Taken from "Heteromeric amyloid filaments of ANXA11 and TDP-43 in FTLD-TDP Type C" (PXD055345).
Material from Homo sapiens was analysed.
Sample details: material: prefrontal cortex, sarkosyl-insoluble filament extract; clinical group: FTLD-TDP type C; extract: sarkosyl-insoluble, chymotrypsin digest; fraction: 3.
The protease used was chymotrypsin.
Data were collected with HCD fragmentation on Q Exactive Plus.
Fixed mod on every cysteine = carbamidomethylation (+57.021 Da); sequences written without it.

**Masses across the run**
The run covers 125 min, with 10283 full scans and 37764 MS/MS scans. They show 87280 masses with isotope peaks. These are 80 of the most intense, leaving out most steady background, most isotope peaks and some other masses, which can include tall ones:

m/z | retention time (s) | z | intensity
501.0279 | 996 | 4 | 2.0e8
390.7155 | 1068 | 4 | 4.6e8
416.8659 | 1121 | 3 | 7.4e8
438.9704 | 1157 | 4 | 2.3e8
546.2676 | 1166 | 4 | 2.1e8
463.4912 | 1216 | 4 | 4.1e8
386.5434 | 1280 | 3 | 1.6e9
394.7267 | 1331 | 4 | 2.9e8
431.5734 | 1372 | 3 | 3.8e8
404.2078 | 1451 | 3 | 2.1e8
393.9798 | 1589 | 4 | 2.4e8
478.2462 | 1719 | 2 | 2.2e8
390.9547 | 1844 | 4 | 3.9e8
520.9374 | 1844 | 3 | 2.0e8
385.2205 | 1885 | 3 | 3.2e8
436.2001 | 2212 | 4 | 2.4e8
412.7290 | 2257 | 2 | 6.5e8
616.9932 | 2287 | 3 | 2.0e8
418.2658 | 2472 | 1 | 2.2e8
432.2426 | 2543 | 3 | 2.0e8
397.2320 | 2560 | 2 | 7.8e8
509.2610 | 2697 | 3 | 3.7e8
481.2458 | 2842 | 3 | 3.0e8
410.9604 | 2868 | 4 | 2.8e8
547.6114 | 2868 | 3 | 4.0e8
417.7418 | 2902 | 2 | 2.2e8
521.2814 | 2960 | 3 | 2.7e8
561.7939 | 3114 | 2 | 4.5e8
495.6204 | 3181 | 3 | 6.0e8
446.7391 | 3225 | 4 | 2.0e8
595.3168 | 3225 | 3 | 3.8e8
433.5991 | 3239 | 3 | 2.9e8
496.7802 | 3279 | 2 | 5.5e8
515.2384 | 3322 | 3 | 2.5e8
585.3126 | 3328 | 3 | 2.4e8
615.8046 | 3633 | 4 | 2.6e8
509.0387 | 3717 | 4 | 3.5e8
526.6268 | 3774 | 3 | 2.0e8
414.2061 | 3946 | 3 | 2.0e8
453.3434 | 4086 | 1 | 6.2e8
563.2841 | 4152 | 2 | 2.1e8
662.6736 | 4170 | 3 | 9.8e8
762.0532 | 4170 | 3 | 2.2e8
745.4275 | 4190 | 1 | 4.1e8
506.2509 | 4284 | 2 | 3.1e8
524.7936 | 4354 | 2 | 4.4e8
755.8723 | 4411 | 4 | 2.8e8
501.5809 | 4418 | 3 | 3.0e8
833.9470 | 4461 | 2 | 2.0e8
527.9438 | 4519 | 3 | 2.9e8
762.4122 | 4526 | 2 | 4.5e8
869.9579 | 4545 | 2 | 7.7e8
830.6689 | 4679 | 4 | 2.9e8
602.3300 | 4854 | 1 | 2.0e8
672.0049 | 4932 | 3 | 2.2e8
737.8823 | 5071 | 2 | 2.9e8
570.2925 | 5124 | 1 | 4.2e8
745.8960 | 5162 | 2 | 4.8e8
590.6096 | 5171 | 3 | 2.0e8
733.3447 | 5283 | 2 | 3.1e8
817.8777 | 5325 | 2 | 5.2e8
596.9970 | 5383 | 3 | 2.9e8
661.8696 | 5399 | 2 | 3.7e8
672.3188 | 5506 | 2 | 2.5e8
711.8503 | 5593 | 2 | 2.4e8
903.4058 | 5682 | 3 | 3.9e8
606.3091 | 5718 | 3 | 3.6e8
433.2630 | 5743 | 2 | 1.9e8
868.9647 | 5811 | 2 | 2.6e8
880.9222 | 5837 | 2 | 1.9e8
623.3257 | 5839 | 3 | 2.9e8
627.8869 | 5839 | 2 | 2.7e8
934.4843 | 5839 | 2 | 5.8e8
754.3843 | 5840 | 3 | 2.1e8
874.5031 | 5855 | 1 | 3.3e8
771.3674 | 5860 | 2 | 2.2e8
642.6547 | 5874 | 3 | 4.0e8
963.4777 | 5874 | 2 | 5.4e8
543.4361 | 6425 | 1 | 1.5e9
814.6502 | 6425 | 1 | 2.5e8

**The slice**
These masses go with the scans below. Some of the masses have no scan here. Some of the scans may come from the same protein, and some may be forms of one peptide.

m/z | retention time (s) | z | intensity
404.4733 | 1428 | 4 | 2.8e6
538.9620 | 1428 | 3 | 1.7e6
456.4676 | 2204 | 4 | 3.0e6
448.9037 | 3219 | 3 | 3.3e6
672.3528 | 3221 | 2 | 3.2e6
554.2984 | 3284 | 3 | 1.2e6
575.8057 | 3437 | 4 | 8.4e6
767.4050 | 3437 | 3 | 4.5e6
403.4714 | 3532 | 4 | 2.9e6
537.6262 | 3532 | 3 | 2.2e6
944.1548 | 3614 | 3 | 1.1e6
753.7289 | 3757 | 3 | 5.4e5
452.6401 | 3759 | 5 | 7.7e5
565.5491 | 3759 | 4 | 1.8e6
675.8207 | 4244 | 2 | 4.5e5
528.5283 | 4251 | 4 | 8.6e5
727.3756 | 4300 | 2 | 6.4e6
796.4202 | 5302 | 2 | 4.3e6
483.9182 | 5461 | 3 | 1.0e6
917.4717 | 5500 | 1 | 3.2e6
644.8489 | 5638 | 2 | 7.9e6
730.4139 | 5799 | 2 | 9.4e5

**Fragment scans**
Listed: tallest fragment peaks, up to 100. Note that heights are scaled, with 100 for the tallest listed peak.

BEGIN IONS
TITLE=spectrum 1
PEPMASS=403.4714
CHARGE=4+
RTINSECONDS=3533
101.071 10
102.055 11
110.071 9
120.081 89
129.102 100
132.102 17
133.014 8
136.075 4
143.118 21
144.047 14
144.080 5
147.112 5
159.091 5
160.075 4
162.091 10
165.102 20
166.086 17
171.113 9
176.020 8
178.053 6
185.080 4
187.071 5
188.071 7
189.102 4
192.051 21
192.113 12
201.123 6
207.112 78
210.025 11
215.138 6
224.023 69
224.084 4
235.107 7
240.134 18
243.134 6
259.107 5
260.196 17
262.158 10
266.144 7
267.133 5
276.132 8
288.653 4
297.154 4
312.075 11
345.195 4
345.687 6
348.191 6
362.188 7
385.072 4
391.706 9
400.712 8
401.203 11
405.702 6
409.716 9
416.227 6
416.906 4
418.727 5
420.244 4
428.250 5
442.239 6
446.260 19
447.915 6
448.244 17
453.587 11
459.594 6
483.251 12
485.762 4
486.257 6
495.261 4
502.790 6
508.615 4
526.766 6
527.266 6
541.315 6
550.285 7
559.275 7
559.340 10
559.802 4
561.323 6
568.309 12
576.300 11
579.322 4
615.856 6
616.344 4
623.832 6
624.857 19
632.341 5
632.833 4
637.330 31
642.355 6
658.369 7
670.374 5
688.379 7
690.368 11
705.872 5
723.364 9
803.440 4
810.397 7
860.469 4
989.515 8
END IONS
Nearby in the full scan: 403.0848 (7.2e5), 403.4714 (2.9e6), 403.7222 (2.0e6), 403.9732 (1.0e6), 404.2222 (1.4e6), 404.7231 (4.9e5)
Ranking:
1. SFQPRGHLEIGEKL - 0.99
Fragment annotation: [(101.071, "Imm-Q"), (102.055, "Imm-E"), (110.071, "Imm-H"), (120.081, "Imm-F"), (132.102, "y1"), (207.112, "a2"), (235.107, "b2"), (260.196, "y2"), (405.702, "b7++"), (416.906, "y11+++"), (428.250, "y4-H2O"), (446.260, "y4"), (448.244, "internal PRGH"), (459.594, "y12+++"), (508.615, "y13+++"), (526.766, "b9++"), (527.266, "b9++ isotope"), (559.340, "y5"), (561.323, "internal PRGHL"), (615.856, "y11-H2O++"), (616.344, "y11-NH3++"), (624.857, "y11++"), (670.374, "y6-H2O"), (688.379, "y6"), (690.368, "internal PRGHLE"), (810.397, "b7")]

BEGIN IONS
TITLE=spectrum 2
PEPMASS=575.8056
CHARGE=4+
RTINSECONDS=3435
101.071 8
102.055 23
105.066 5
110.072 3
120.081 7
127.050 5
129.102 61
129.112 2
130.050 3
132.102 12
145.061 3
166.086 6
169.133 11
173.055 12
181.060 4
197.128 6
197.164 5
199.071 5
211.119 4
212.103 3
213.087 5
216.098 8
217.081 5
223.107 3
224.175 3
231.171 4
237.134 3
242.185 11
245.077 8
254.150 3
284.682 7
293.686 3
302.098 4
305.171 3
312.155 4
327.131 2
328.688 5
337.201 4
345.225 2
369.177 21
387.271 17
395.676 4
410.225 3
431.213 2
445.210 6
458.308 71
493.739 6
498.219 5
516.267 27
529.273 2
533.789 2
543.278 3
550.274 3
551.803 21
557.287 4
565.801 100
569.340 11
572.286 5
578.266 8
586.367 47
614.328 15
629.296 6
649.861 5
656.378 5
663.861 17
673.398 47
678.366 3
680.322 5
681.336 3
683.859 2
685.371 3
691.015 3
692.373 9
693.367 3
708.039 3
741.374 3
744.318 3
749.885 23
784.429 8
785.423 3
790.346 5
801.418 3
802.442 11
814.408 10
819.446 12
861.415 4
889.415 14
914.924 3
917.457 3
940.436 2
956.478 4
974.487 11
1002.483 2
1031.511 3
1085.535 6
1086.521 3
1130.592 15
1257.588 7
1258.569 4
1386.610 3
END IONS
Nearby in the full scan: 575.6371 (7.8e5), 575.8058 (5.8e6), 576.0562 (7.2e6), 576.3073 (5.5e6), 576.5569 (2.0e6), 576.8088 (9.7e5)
Ranking:
1. KLPNQTHPDVPVGDESQARVL - 0.99
Fragment annotation: [(101.071, "Imm-Q"), (102.055, "Imm-E"), (110.072, "Imm-H"), (129.112, "Imm-R"), (132.102, "y1"), (145.061, "internal GD-CO"), (169.133, "internal VP-CO"), (173.055, "internal GD"), (197.128, "internal VP"), (199.071, "internal ES-H2O"), (212.103, "internal PN"), (213.087, "internal PD"), (216.098, "internal SQ"), (217.081, "internal ES"), (224.175, "b2-H2O"), (231.171, "y2"), (242.185, "b2"), (245.077, "internal DE"), (254.150, "internal PVG"), (293.686, "y5++"), (302.098, "internal GDE"), (312.155, "internal PDV"), (328.688, "y6-NH3++"), (337.201, "y6++"), (369.177, "internal PVGD"), (387.271, "y3"), (410.225, "b7++"), (458.308, "y4"), (498.219, "internal PVGDE"), (516.267, "b9++"), (543.278, "b15+++"), (557.287, "b10-NH3++"), (565.801, "b10++"), (569.340, "y5-NH3"), (572.286, "b16+++"), (578.266, "internal PNQTH"), (586.367, "y5"), (614.328, "b11++"), (656.378, "y6-NH3"), (663.861, "b12++"), (673.398, "y6"), (683.859, "b13-NH3++"), (692.373, "b13++"), (749.885, "b14++"), (784.429, "y7-H2O"), (785.423, "y7-NH3"), (802.442, "y7"), (814.408, "b15++"), (819.446, "b7"), (956.478, "y9-H2O"), (974.487, "y9"), (1130.592, "b10")]

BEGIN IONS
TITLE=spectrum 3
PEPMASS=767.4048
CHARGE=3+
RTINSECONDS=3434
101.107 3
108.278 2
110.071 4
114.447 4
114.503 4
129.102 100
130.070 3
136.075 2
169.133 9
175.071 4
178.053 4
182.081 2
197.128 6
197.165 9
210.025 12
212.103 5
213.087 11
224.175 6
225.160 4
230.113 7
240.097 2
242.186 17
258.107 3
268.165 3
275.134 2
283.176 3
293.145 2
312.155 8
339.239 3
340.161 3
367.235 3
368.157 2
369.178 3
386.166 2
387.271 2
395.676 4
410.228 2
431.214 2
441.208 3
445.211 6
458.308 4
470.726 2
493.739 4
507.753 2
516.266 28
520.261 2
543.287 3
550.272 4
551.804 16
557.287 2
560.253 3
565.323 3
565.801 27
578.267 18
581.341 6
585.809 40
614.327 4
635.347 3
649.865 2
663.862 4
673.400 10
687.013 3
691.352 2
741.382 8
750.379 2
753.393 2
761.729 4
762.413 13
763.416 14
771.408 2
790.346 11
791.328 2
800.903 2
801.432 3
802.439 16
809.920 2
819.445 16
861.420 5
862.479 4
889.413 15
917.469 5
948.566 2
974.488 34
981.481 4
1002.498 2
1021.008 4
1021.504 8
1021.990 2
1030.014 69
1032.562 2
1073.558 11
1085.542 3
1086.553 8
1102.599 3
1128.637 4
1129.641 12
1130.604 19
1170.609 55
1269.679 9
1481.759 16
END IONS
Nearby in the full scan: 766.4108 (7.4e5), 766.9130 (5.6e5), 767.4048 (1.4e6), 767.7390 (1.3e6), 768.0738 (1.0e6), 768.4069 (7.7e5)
Same neutral mass as scan 2, in a different charge state and at about the same time. Recurring here: that scan's b10++, b11++, b12++, y3, y4, y6, y7 and y9.
Ranking:
1. KLPNQTHPDVPVGDESQARVL - 0.99
Fragment annotation: [(101.107, "a1"), (110.071, "Imm-H"), (169.133, "internal VP-CO"), (197.128, "internal VP"), (212.103, "internal PN"), (213.087, "internal PD"), (224.175, "b2-H2O"), (225.160, "b2-NH3"), (230.113, "internal QT"), (242.186, "b2"), (312.155, "internal PDV"), (339.239, "b3"), (340.161, "internal PNQ"), (369.178, "internal PVGD"), (387.271, "y3"), (410.228, "b7++"), (441.208, "internal PNQT"), (458.308, "y4"), (507.753, "b9-NH3++"), (516.266, "b9++"), (557.287, "b10-NH3++"), (565.801, "b10++"), (578.267, "internal PNQTH"), (581.341, "b5"), (585.809, "y11++"), (614.327, "b11++"), (635.347, "y12++"), (663.862, "b12++"), (673.400, "y6"), (687.013, "y19+++"), (741.382, "y14++"), (761.729, "parent-NH3+++"), (800.903, "y15-H2O++"), (801.432, "b7-H2O"), (802.439, "y7"), (809.920, "y15++"), (819.445, "b7"), (917.469, "y8"), (974.488, "y9"), (981.481, "y18++"), (1021.008, "y19-H2O++"), (1021.504, "y19-NH3++"), (1030.014, "y19++"), (1073.558, "y10"), (1086.553, "y20++"), (1102.599, "a10"), (1130.604, "b10"), (1170.609, "y11"), (1269.679, "y12"), (1481.759, "y14")]

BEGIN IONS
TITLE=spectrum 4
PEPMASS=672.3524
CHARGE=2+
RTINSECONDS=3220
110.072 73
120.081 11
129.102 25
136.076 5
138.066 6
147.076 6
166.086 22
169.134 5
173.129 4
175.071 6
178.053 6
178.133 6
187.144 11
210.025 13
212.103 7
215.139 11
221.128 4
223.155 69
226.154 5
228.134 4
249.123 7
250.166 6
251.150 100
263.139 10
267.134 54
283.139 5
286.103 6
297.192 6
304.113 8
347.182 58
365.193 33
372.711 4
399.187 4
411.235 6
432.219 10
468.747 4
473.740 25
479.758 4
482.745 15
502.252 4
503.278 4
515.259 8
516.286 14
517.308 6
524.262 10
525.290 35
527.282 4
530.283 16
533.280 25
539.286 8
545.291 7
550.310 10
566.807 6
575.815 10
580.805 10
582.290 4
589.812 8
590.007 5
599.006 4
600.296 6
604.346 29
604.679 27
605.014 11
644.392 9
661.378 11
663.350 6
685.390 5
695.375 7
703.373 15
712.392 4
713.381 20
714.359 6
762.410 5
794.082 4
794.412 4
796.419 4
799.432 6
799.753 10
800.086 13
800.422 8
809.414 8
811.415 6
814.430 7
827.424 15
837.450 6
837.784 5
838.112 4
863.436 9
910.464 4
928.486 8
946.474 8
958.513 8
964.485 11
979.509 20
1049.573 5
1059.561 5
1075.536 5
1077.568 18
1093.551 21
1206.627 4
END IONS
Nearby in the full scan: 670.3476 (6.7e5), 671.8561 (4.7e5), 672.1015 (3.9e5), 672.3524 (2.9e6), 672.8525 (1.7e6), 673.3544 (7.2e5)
Ranking:
1. HLNPAKSDTITF - 0.99
Fragment annotation: [(110.072, "Imm-H"), (120.081, "Imm-F"), (166.086, "y1"), (187.144, "internal TI-CO"), (212.103, "internal NP"), (215.139, "internal TI"), (223.155, "a2"), (228.134, "internal LN"), (249.123, "y2-H2O"), (251.150, "b2"), (267.134, "y2"), (283.139, "internal NPA"), (286.103, "internal SDT-H2O"), (297.192, "internal PAK"), (304.113, "internal SDT"), (347.182, "b3-H2O"), (365.193, "b3"), (411.235, "internal NPAK"), (432.219, "b8++"), (473.740, "b9-H2O++"), (482.745, "b9++"), (530.283, "b10-H2O++"), (533.280, "b5"), (539.286, "b10++"), (580.805, "b11-H2O++"), (589.812, "b11++"), (600.296, "internal PAKSDT"), (661.378, "b6"), (663.350, "parent-H2O++"), (811.415, "y7"), (863.436, "b8"), (946.474, "b9-H2O"), (964.485, "b9"), (979.509, "y9"), (1049.573, "a10"), (1059.561, "b10-H2O"), (1075.536, "y10-H2O"), (1077.568, "b10"), (1093.551, "y10"), (1206.627, "y11")]

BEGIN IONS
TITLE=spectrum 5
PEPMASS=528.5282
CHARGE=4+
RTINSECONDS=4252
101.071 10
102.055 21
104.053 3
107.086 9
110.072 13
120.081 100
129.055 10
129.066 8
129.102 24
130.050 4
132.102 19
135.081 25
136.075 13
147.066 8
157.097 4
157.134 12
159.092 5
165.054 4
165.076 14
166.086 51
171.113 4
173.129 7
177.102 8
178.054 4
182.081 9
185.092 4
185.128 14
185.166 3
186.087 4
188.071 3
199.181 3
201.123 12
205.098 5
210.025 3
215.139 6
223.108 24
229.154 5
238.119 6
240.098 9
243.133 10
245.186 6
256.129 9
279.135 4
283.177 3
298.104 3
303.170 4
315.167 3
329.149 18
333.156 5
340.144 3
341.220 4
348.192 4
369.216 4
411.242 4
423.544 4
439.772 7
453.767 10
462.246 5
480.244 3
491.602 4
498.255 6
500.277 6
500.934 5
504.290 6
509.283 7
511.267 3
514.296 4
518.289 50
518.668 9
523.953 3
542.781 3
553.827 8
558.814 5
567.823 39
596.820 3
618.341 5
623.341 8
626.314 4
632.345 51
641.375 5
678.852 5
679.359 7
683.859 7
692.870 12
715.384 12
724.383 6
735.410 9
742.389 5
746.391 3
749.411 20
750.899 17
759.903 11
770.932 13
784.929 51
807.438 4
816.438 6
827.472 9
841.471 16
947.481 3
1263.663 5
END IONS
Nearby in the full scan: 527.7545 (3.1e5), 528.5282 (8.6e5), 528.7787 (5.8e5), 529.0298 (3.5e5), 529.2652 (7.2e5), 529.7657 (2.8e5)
Ranking:
1. ATKARAHGLEVEPSALEQGF - 0.90
Fragment annotation: [(101.071, "Imm-Q"), (102.055, "Imm-E"), (110.072, "Imm-H"), (120.081, "Imm-F"), (166.086, "y1"), (205.098, "y2-H2O"), (223.108, "y2"), (238.119, "internal PSA-H2O"), (256.129, "internal PSA"), (283.177, "b3-H2O"), (333.156, "y3-H2O"), (369.216, "internal PSAL"), (453.767, "b9++"), (498.255, "internal PSALE"), (509.283, "b10-H2O++"), (518.289, "b10++"), (558.814, "b11-H2O++"), (567.823, "b11++"), (623.341, "b12-H2O++"), (626.314, "internal PSALEQ"), (632.345, "b12++"), (715.384, "b14-H2O++"), (724.383, "b14++"), (750.899, "b15-H2O++"), (759.903, "b15++"), (807.438, "b16-H2O++"), (816.438, "b16++")]

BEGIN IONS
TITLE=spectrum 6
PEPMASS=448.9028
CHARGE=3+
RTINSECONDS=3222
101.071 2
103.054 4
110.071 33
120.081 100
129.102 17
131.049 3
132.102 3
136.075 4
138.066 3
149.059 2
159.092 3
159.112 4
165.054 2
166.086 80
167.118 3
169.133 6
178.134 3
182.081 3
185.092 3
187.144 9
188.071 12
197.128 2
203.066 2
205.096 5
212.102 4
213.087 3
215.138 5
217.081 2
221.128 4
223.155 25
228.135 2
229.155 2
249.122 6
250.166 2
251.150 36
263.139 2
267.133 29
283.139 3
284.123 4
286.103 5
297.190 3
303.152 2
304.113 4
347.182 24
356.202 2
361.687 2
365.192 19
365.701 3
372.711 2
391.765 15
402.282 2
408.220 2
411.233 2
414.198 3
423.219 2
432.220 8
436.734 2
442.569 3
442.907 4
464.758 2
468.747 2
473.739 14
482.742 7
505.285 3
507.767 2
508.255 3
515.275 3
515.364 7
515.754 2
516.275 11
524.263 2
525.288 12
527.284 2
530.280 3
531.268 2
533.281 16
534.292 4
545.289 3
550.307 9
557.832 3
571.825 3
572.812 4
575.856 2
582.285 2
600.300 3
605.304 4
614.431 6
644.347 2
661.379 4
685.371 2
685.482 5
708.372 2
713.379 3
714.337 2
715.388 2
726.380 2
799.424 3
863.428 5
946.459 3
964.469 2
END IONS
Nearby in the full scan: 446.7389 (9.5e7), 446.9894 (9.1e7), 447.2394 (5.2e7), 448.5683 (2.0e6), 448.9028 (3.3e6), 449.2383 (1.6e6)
Ranking:
1. HLNPAKSDTITF with an M+1 precursor - 0.99
Fragment annotation: [(110.071, "Imm-H"), (120.081, "Imm-F"), (166.086, "y1"), (187.144, "internal TI-CO"), (197.128, "internal TI-H2O"), (203.066, "internal SD"), (212.102, "internal NP"), (215.138, "internal TI"), (217.081, "internal DT"), (223.155, "a2"), (228.135, "internal LN"), (249.122, "y2-H2O"), (251.150, "b2"), (267.133, "y2"), (283.139, "internal NPA"), (286.103, "internal SDT-H2O"), (297.190, "internal PAK"), (304.113, "internal SDT"), (347.182, "b3-H2O"), (365.192, "b3"), (365.701, "b7-H2O++"), (411.233, "internal NPAK"), (423.219, "b8-H2O++"), (432.220, "b8++"), (442.569, "parent-H2O+++"), (442.907, "parent-H2O+++ isotope"), (473.739, "b9-H2O++"), (482.742, "b9++"), (505.285, "a5"), (515.275, "b5-H2O"), (516.275, "b5-H2O isotope"), (530.280, "b10-H2O++"), (533.281, "b5"), (600.300, "internal PAKSDT"), (644.347, "b6-NH3"), (661.379, "b6"), (863.428, "b8"), (946.459, "b9-H2O")]

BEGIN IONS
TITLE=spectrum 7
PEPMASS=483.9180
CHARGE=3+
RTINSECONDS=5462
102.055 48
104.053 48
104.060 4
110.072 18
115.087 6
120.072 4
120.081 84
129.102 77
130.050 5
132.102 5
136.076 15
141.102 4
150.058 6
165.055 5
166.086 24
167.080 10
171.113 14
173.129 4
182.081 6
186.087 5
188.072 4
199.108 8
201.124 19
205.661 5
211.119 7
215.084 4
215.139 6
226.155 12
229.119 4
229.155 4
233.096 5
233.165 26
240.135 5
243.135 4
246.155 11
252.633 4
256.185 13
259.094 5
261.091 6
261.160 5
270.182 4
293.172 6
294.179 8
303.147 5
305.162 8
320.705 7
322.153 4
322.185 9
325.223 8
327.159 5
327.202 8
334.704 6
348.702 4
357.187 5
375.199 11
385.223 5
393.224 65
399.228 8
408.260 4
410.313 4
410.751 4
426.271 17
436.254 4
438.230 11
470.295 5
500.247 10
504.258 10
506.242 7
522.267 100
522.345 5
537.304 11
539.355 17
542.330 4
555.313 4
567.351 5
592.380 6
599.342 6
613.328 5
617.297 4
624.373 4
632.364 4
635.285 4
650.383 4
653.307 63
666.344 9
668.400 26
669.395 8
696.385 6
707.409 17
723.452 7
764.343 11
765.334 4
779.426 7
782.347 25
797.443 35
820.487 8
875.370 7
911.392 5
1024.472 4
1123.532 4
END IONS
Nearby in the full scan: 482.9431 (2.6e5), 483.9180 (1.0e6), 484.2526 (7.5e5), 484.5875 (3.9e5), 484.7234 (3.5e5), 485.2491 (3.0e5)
Ranking:
1. TPKVLEEMEARF - 0.99
Fragment annotation: [(102.055, "Imm-E"), (104.053, "Imm-M"), (120.081, "Imm-F"), (166.086, "y1"), (171.113, "a2"), (199.108, "b2"), (215.139, "internal LE-CO"), (226.155, "internal PK"), (233.096, "internal EM-CO"), (243.135, "internal LE"), (252.633, "y4-H2O++"), (259.094, "internal EE"), (261.091, "internal EM"), (270.182, "b5++"), (305.162, "y2-NH3"), (322.185, "y2"), (325.223, "internal PKV"), (327.159, "y5++"), (327.202, "b3"), (334.704, "b6++"), (357.187, "internal EAR"), (393.224, "y3"), (399.228, "b7++"), (408.260, "b4-H2O"), (426.271, "b4"), (470.295, "internal KVLE"), (504.258, "y4-H2O"), (522.267, "y4"), (539.355, "b5"), (567.351, "internal PKVLE"), (650.383, "b6-H2O"), (653.307, "y5"), (666.344, "y11-NH3++"), (668.400, "b6"), (764.343, "y6-H2O"), (765.334, "y6-NH3"), (779.426, "b7-H2O"), (782.347, "y6"), (797.443, "b7"), (911.392, "y7"), (1024.472, "y8"), (1123.532, "y9")]

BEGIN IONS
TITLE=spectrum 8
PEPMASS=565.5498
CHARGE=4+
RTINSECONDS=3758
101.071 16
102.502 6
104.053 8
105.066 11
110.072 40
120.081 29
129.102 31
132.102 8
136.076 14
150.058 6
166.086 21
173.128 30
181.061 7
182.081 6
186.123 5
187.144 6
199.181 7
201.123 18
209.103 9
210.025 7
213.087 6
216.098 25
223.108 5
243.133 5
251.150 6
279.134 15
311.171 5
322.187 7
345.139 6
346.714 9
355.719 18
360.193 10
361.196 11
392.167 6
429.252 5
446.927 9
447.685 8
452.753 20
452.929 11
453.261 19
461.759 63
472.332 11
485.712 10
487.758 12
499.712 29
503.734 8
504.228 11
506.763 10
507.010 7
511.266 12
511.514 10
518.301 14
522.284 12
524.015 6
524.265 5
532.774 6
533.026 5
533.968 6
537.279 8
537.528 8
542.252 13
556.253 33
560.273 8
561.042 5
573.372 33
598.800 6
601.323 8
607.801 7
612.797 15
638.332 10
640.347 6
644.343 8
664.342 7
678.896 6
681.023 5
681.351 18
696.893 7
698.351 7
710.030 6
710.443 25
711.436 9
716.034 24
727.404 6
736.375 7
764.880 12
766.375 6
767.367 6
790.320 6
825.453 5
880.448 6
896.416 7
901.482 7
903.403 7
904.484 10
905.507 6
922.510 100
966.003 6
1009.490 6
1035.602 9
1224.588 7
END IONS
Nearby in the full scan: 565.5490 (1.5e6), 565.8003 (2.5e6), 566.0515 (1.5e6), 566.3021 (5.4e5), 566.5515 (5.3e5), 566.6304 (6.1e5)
Ranking:
1. ISQESDKDAHLIPDHTIRAL - 0.99
Fragment annotation: [(101.071, "Imm-Q"), (110.072, "Imm-H"), (132.102, "y1"), (173.128, "a2"), (201.123, "b2"), (209.103, "internal AH"), (213.087, "internal PD"), (216.098, "internal SQ"), (251.150, "internal HL"), (311.171, "b3-H2O"), (322.187, "internal AHL"), (345.139, "internal SQE"), (346.714, "y6-H2O++"), (355.719, "y6++"), (429.252, "y11+++"), (452.753, "y8-H2O++"), (452.929, "y12+++"), (461.759, "y8++"), (518.301, "y9++"), (533.968, "y14+++"), (537.279, "y19++++"), (537.528, "y19++++ isotope"), (556.253, "b10++"), (561.042, "parent-H2O++++"), (573.372, "y5"), (601.323, "y16+++"), (612.797, "b11++"), (644.343, "y17+++"), (678.896, "y12++"), (710.030, "b19+++"), (716.034, "y19+++"), (727.404, "y13-H2O++"), (766.375, "b14-H2O++"), (825.453, "y7"), (901.482, "y16++"), (903.403, "b8"), (922.510, "y8"), (966.003, "y17++"), (1035.602, "y9"), (1224.588, "b11")]

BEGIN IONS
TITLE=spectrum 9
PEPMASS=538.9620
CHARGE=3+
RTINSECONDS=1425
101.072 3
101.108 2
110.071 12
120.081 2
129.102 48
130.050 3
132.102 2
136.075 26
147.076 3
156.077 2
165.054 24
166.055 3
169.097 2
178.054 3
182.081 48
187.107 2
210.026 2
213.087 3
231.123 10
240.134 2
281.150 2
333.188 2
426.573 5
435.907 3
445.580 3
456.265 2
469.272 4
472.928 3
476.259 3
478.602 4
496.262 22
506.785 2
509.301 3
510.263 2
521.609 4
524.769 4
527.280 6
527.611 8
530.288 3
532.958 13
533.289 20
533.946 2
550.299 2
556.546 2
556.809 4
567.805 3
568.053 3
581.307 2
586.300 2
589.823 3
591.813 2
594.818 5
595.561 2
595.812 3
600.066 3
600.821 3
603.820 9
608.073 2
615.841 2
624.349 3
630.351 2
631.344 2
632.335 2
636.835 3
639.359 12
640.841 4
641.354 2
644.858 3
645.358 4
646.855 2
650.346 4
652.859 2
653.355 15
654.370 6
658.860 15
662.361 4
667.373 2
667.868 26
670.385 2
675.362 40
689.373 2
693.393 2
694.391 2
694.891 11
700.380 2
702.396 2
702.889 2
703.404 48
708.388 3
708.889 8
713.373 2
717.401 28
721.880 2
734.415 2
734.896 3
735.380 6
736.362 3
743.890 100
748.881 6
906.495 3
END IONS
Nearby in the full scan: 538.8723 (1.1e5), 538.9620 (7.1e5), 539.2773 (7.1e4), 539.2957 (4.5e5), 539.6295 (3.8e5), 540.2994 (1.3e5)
Ranking:
1. KHGRTETIRPASVY - 0.99
Fragment annotation: [(101.108, "a1"), (110.071, "Imm-H"), (136.075, "Imm-Y"), (169.097, "internal PA"), (182.081, "y1"), (187.107, "internal SV"), (281.150, "y2"), (496.262, "y13+++"), (532.958, "parent-H2O+++"), (533.289, "parent-NH3+++"), (615.841, "b11-NH3++"), (624.349, "b11++"), (646.855, "y11++"), (658.860, "b12-H2O++"), (667.868, "b12++"), (675.362, "y12++"), (708.889, "b13-NH3++"), (717.401, "b13++"), (735.380, "y13-NH3++"), (743.890, "y13++"), (906.495, "y8")]

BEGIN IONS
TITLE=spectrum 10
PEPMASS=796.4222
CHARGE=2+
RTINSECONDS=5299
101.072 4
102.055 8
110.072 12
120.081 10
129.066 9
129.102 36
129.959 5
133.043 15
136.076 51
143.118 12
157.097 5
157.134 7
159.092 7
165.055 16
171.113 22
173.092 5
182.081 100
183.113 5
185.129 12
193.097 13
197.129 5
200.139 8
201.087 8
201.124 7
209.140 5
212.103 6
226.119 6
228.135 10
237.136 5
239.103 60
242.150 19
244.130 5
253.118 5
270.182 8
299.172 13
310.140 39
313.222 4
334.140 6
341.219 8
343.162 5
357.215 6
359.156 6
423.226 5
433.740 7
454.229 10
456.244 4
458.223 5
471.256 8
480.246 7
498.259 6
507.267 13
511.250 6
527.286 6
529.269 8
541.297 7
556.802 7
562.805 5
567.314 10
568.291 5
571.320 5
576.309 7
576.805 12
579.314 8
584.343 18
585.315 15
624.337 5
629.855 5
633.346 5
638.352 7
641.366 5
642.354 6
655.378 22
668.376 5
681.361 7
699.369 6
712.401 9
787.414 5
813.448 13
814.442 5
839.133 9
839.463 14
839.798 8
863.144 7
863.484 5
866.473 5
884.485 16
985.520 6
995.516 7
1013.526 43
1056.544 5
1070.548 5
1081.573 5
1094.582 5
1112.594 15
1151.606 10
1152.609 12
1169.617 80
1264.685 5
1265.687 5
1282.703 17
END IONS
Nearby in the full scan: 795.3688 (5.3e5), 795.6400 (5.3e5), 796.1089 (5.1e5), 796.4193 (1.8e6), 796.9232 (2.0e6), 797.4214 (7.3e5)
Ranking:
1. KDLNLAGTAEVGLAGY - 0.99
Fragment annotation: [(101.072, "internal AG-CO"), (102.055, "Imm-E"), (129.066, "internal AG"), (129.102, "internal VG-CO"), (136.076, "Imm-Y"), (143.118, "internal GL-CO"), (157.097, "internal VG"), (157.134, "internal LA-CO"), (171.113, "internal GL"), (173.092, "internal TA"), (182.081, "y1"), (185.129, "internal LA"), (200.139, "internal LN-CO"), (201.087, "internal AE"), (226.119, "b2-H2O"), (228.135, "internal LN"), (239.103, "y2"), (242.150, "internal LAG"), (244.130, "b2"), (270.182, "internal VGL"), (299.172, "internal NLA"), (310.140, "y3"), (341.219, "internal LNL"), (343.162, "internal DLN"), (357.215, "b3"), (359.156, "internal GTAE"), (423.226, "y4"), (433.740, "b9-H2O++"), (454.229, "b4-NH3"), (456.244, "internal DLNL"), (471.256, "b4"), (480.246, "y5"), (498.259, "b10-H2O++"), (507.267, "b10++"), (556.802, "b11++"), (567.314, "b5-NH3"), (576.309, "b12-H2O++"), (576.805, "b12-NH3++"), (579.314, "y6"), (584.343, "b5"), (585.315, "b12++"), (633.346, "b13-NH3++"), (638.352, "b6-NH3"), (655.378, "b6"), (712.401, "b7"), (787.414, "parent-H2O++"), (813.448, "b8"), (866.473, "b9-H2O"), (884.485, "b9"), (995.516, "b10-H2O"), (1013.526, "b10"), (1094.582, "b11-H2O"), (1112.594, "b11"), (1151.606, "b12-H2O"), (1152.609, "b12-H2O isotope"), (1169.617, "b12"), (1264.685, "b13-H2O"), (1265.687, "b13-H2O isotope"), (1282.703, "b13")]

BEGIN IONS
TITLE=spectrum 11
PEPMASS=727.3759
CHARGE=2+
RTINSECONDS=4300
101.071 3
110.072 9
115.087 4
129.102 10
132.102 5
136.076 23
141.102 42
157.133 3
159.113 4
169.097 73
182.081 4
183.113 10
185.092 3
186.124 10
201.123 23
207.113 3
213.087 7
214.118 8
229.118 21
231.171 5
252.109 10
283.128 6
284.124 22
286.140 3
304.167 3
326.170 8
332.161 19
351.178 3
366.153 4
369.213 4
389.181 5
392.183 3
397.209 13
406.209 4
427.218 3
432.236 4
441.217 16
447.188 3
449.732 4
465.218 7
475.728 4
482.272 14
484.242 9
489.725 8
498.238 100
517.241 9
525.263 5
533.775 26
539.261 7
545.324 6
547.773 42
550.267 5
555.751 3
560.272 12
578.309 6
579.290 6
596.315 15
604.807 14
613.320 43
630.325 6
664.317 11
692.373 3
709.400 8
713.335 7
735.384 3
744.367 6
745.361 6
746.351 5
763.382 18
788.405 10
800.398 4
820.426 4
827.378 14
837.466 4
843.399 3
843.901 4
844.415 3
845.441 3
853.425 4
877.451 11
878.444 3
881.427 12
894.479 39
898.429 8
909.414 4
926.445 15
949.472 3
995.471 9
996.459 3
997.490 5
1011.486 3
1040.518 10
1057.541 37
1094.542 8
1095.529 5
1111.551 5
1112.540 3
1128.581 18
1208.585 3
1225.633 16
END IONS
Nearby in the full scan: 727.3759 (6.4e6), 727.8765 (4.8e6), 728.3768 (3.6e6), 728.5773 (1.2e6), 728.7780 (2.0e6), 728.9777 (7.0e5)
Ranking:
1. LDPAYGQINHNVL - 0.99
Fragment annotation: [(101.071, "Imm-Q"), (110.072, "Imm-H"), (132.102, "y1"), (136.076, "Imm-Y"), (201.123, "a2"), (229.118, "b2"), (231.171, "y2"), (284.124, "internal DPA"), (326.170, "b3"), (332.161, "internal PAY"), (351.178, "internal HNV"), (366.153, "internal NHN"), (369.213, "a4"), (389.181, "internal PAYG"), (397.209, "b4"), (447.188, "internal DPAY"), (465.218, "internal NHNV"), (482.272, "y4"), (517.241, "internal PAYGQ"), (560.272, "b5"), (579.290, "y5-NH3"), (596.315, "y5"), (604.807, "y11-NH3++"), (613.320, "y11++"), (630.325, "internal PAYGQI"), (692.373, "y6-NH3"), (709.400, "y6"), (820.426, "y7-NH3"), (837.466, "y7"), (877.451, "y8-NH3"), (894.479, "y8"), (1040.518, "y9-NH3"), (1057.541, "y9"), (1111.551, "y10-NH3"), (1128.581, "y10"), (1225.633, "y11")]

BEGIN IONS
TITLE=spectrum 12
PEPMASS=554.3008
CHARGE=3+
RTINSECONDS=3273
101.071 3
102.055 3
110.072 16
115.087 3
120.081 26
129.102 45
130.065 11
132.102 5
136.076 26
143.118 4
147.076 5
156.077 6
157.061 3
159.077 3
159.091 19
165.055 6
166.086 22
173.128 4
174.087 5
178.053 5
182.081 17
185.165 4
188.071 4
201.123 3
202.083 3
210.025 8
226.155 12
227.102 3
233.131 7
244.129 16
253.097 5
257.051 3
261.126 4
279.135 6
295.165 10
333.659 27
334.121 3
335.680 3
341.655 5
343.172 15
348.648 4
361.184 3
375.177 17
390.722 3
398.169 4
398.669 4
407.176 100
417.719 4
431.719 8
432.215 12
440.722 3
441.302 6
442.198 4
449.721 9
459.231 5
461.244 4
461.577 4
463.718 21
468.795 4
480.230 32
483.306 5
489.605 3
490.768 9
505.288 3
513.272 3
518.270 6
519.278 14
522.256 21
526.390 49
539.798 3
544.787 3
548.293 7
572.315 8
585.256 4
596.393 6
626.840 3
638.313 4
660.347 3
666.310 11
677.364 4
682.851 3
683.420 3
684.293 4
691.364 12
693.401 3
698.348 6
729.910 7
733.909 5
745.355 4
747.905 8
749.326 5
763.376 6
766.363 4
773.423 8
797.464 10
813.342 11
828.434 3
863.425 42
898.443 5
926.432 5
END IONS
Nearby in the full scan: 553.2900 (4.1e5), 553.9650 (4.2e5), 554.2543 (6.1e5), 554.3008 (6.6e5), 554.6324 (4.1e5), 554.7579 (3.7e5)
Ranking:
1. NSTRLPKPSRDELF with an M+1 precursor - 0.99
Fragment annotation: [(102.055, "Imm-E"), (120.081, "Imm-F"), (166.086, "y1"), (174.087, "a2"), (202.083, "b2"), (375.177, "y6-NH3++"), (390.722, "b7-NH3++"), (432.215, "y7++"), (442.198, "b4-NH3"), (459.231, "b4"), (544.787, "y9++"), (548.293, "parent-NH3+++"), (572.315, "b5"), (626.840, "b11++"), (682.851, "b12-NH3++"), (691.364, "b12++"), (698.348, "internal PSRDEL"), (729.910, "y12++"), (747.905, "b13++"), (766.363, "y6"), (773.423, "y13++"), (797.464, "b7"), (863.425, "y7")]

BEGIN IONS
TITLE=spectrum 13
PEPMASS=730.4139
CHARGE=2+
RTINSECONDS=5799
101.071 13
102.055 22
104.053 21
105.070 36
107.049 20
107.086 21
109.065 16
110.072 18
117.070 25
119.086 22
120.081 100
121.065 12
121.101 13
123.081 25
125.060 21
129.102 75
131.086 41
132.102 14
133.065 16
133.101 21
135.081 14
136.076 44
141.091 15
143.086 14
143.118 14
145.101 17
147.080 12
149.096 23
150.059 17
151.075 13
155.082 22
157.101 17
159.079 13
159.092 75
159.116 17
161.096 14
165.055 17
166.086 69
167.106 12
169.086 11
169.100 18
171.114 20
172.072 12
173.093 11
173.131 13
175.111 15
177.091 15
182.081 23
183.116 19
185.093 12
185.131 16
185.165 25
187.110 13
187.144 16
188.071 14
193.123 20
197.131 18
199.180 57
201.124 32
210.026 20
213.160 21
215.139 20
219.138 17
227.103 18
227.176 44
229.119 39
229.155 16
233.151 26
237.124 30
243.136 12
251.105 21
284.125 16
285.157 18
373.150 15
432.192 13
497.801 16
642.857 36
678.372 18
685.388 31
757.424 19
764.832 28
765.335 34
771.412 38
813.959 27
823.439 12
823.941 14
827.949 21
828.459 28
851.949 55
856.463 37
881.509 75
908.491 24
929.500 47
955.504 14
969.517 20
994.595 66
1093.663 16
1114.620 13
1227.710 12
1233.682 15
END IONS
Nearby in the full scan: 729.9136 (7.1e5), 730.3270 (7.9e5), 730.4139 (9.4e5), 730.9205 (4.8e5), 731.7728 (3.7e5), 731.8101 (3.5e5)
Ranking:
1. KAGLTVDPVIVEAF with an M+1 precursor - 0.90
Fragment annotation: [(102.055, "Imm-E"), (120.081, "Imm-F"), (166.086, "y1"), (237.124, "y2"), (497.801, "b10++"), (685.388, "b7"), (881.509, "b9"), (994.595, "b10"), (1093.663, "b11")]

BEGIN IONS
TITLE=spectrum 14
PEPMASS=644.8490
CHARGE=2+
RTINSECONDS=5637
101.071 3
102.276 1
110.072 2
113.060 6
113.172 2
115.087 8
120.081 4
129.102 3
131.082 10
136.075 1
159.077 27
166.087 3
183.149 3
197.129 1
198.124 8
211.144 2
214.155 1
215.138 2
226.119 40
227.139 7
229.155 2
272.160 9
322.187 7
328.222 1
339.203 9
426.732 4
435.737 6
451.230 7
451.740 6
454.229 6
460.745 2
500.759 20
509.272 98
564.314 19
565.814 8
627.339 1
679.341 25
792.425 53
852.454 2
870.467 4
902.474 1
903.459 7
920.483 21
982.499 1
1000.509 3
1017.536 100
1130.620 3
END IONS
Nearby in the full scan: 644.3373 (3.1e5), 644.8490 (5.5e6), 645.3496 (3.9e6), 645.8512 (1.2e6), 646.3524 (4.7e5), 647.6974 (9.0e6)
Ranking:
1. SALPQLDIERF - 0.99
Fragment annotation: [(101.071, "Imm-Q"), (120.081, "Imm-F"), (131.082, "a2"), (159.077, "b2"), (166.087, "y1"), (183.149, "internal LP-CO"), (198.124, "internal PQ-CO"), (211.144, "internal LP"), (226.119, "internal PQ"), (272.160, "b3"), (322.187, "y2"), (339.203, "internal LPQ"), (451.230, "y3"), (451.740, "y7-H2O++"), (454.229, "internal PQLD"), (460.745, "y7++"), (500.759, "y8-NH3++"), (509.272, "y8++"), (564.314, "y4"), (565.814, "y9++"), (679.341, "y5"), (792.425, "y6"), (902.474, "y7-H2O"), (903.459, "y7-NH3"), (920.483, "y7"), (1000.509, "y8-NH3"), (1017.536, "y8"), (1130.620, "y9")]

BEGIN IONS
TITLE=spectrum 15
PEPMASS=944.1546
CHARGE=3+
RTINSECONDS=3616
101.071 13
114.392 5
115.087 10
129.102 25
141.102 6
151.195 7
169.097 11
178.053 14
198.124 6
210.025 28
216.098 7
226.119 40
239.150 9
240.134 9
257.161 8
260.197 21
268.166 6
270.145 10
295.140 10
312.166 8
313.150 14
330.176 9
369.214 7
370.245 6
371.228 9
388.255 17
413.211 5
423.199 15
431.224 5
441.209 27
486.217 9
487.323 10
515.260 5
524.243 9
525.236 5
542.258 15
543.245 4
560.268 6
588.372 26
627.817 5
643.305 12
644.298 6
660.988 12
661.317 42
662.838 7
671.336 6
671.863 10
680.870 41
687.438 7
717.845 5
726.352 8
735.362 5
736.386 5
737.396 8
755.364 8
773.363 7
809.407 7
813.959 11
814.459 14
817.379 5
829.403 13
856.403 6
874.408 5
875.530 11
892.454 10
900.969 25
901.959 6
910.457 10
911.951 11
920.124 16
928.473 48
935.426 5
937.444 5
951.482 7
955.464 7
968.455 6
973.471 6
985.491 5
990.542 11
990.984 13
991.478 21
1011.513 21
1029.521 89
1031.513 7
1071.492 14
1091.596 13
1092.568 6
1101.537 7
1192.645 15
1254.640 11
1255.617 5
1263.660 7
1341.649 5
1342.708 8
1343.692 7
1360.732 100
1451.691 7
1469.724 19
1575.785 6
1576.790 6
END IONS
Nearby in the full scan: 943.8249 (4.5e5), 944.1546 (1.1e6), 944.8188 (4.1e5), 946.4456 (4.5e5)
Ranking:
1. KDSTQTPAVTPQSQPATTDSTVTVQKL with an M+1 precursor - 0.99
Fragment annotation: [(101.071, "Imm-Q"), (141.102, "internal PA-CO"), (169.097, "internal PA"), (216.098, "internal QS"), (226.119, "b2-H2O"), (257.161, "internal QK"), (260.197, "y2"), (268.166, "internal PAV"), (270.145, "internal TPA"), (313.150, "b3-H2O"), (369.214, "internal TPAV"), (370.245, "y3-H2O"), (371.228, "y3-NH3"), (388.255, "y3"), (441.209, "internal PQSQ"), (486.217, "internal PATTD"), (487.323, "y4"), (515.260, "b10++"), (542.258, "b5-H2O"), (543.245, "b5-NH3"), (560.268, "b5"), (588.372, "y5"), (627.817, "b12++"), (643.305, "b6-H2O"), (644.298, "b6-NH3"), (661.317, "b6"), (671.336, "b13++"), (671.863, "y13-H2O++"), (680.870, "y13++"), (687.438, "y6"), (726.352, "b14-H2O++"), (735.362, "b14++"), (736.386, "y14-NH3++"), (829.403, "b8"), (875.530, "y8"), (892.454, "y17-NH3++"), (900.969, "y17++"), (910.457, "b9-H2O"), (911.951, "b18-NH3++"), (928.473, "b9"), (951.482, "y18++"), (990.542, "y9"), (1011.513, "b10-H2O"), (1029.521, "b10"), (1091.596, "y10"), (1192.645, "y11"), (1254.640, "b12"), (1341.649, "b13"), (1342.708, "y13-H2O"), (1343.692, "y13-NH3"), (1360.732, "y13"), (1451.691, "b14-H2O"), (1469.724, "b14")]

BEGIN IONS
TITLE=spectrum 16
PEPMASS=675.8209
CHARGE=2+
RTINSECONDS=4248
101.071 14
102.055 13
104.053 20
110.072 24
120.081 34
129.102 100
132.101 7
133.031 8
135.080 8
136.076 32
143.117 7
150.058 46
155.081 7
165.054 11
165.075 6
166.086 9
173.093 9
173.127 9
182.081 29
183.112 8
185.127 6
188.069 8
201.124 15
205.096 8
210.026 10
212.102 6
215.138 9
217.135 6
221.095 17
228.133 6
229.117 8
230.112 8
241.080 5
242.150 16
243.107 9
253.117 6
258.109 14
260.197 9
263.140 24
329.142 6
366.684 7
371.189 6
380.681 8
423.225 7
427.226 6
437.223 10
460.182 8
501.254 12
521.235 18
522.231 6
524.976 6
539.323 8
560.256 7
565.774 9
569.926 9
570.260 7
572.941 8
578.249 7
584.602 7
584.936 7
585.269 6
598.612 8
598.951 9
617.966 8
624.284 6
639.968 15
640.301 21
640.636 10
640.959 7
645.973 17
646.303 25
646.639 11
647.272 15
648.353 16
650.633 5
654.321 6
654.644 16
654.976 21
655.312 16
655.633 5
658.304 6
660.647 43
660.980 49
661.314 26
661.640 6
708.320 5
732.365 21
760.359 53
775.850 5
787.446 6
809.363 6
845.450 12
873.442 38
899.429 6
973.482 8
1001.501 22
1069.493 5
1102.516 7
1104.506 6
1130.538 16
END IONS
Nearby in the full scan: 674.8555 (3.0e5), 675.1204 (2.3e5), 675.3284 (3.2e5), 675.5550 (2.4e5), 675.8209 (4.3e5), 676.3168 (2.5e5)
Ranking:
1. AARCGMILQEAM - 0.99
Fragment annotation: [(101.071, "Imm-Q"), (102.055, "Imm-E"), (104.053, "Imm-M"), (150.058, "y1"), (221.095, "y2"), (329.142, "internal QEA"), (371.189, "internal LQE"), (380.681, "b7++"), (437.223, "b8++"), (460.182, "y4-H2O"), (501.254, "b9++"), (565.774, "b10++"), (640.301, "y11++"), (647.272, "b6"), (732.365, "a7"), (760.359, "b7"), (845.450, "a8"), (873.442, "b8"), (1001.501, "b9"), (1130.538, "b10")]

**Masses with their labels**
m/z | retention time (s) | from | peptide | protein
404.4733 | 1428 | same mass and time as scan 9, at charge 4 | KHGRTETIRPASVY | CPT2
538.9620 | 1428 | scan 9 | KHGRTETIRPASVY | CPT2
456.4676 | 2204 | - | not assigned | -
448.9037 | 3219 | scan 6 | HLNPAKSDTITF with an M+1 precursor | CPT2
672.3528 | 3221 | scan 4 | HLNPAKSDTITF | CPT2
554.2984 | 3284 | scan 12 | NSTRLPKPSRDELF with an M+1 precursor | CPT2
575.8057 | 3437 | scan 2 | KLPNQTHPDVPVGDESQARVL | SARS2
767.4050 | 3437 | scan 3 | KLPNQTHPDVPVGDESQARVL | SARS2
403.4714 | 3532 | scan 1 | SFQPRGHLEIGEKL | SARS2
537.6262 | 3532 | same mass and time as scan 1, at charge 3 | SFQPRGHLEIGEKL | SARS2
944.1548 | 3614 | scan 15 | KDSTQTPAVTPQSQPATTDSTVTVQKL with an M+1 precursor | CPT2
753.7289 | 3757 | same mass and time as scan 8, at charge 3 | ISQESDKDAHLIPDHTIRAL | PI4KA
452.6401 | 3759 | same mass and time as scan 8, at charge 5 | ISQESDKDAHLIPDHTIRAL | PI4KA
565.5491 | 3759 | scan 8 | ISQESDKDAHLIPDHTIRAL | PI4KA
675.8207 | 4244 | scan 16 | AARCGMILQEAM | PI4KA
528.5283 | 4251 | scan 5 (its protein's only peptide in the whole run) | ATKARAHGLEVEPSALEQGF | HDHD3 (rests on one peptide)
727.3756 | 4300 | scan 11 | LDPAYGQINHNVL | CPT2
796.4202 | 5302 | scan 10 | KDLNLAGTAEVGLAGY | SARS2
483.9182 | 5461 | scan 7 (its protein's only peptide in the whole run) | TPKVLEEMEARF | LIN7A (rests on one peptide)
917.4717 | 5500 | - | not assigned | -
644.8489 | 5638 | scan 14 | SALPQLDIERF | SARS2
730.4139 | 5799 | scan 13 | KAGLTVDPVIVEAF with an M+1 precursor | PI4KA

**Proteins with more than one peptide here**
- Scans 1, 2, 3, 10 and 14: 4 peptides of Serine--tRNA ligase, mitochondrial (SARS2, Q9NP81). These scans cover residues 53-63, 169-189, 199-212 and 292-307 of its 518 residues.
- Scans 4, 6, 9, 11, 12 and 15: 5 peptides of Carnitine O-palmitoyltransferase 2, mitochondrial (CPT2, P23786). These scans cover residues 177-188, 222-235, 389-415, 495-508 and 575-587 of its 658 residues.
- Scans 8, 13 and 16: 3 peptides of Phosphatidylinositol 4-kinase alpha (PI4KA, P42356). These scans cover residues 578-591, 601-620 and 1058-1069 of its 2102 residues.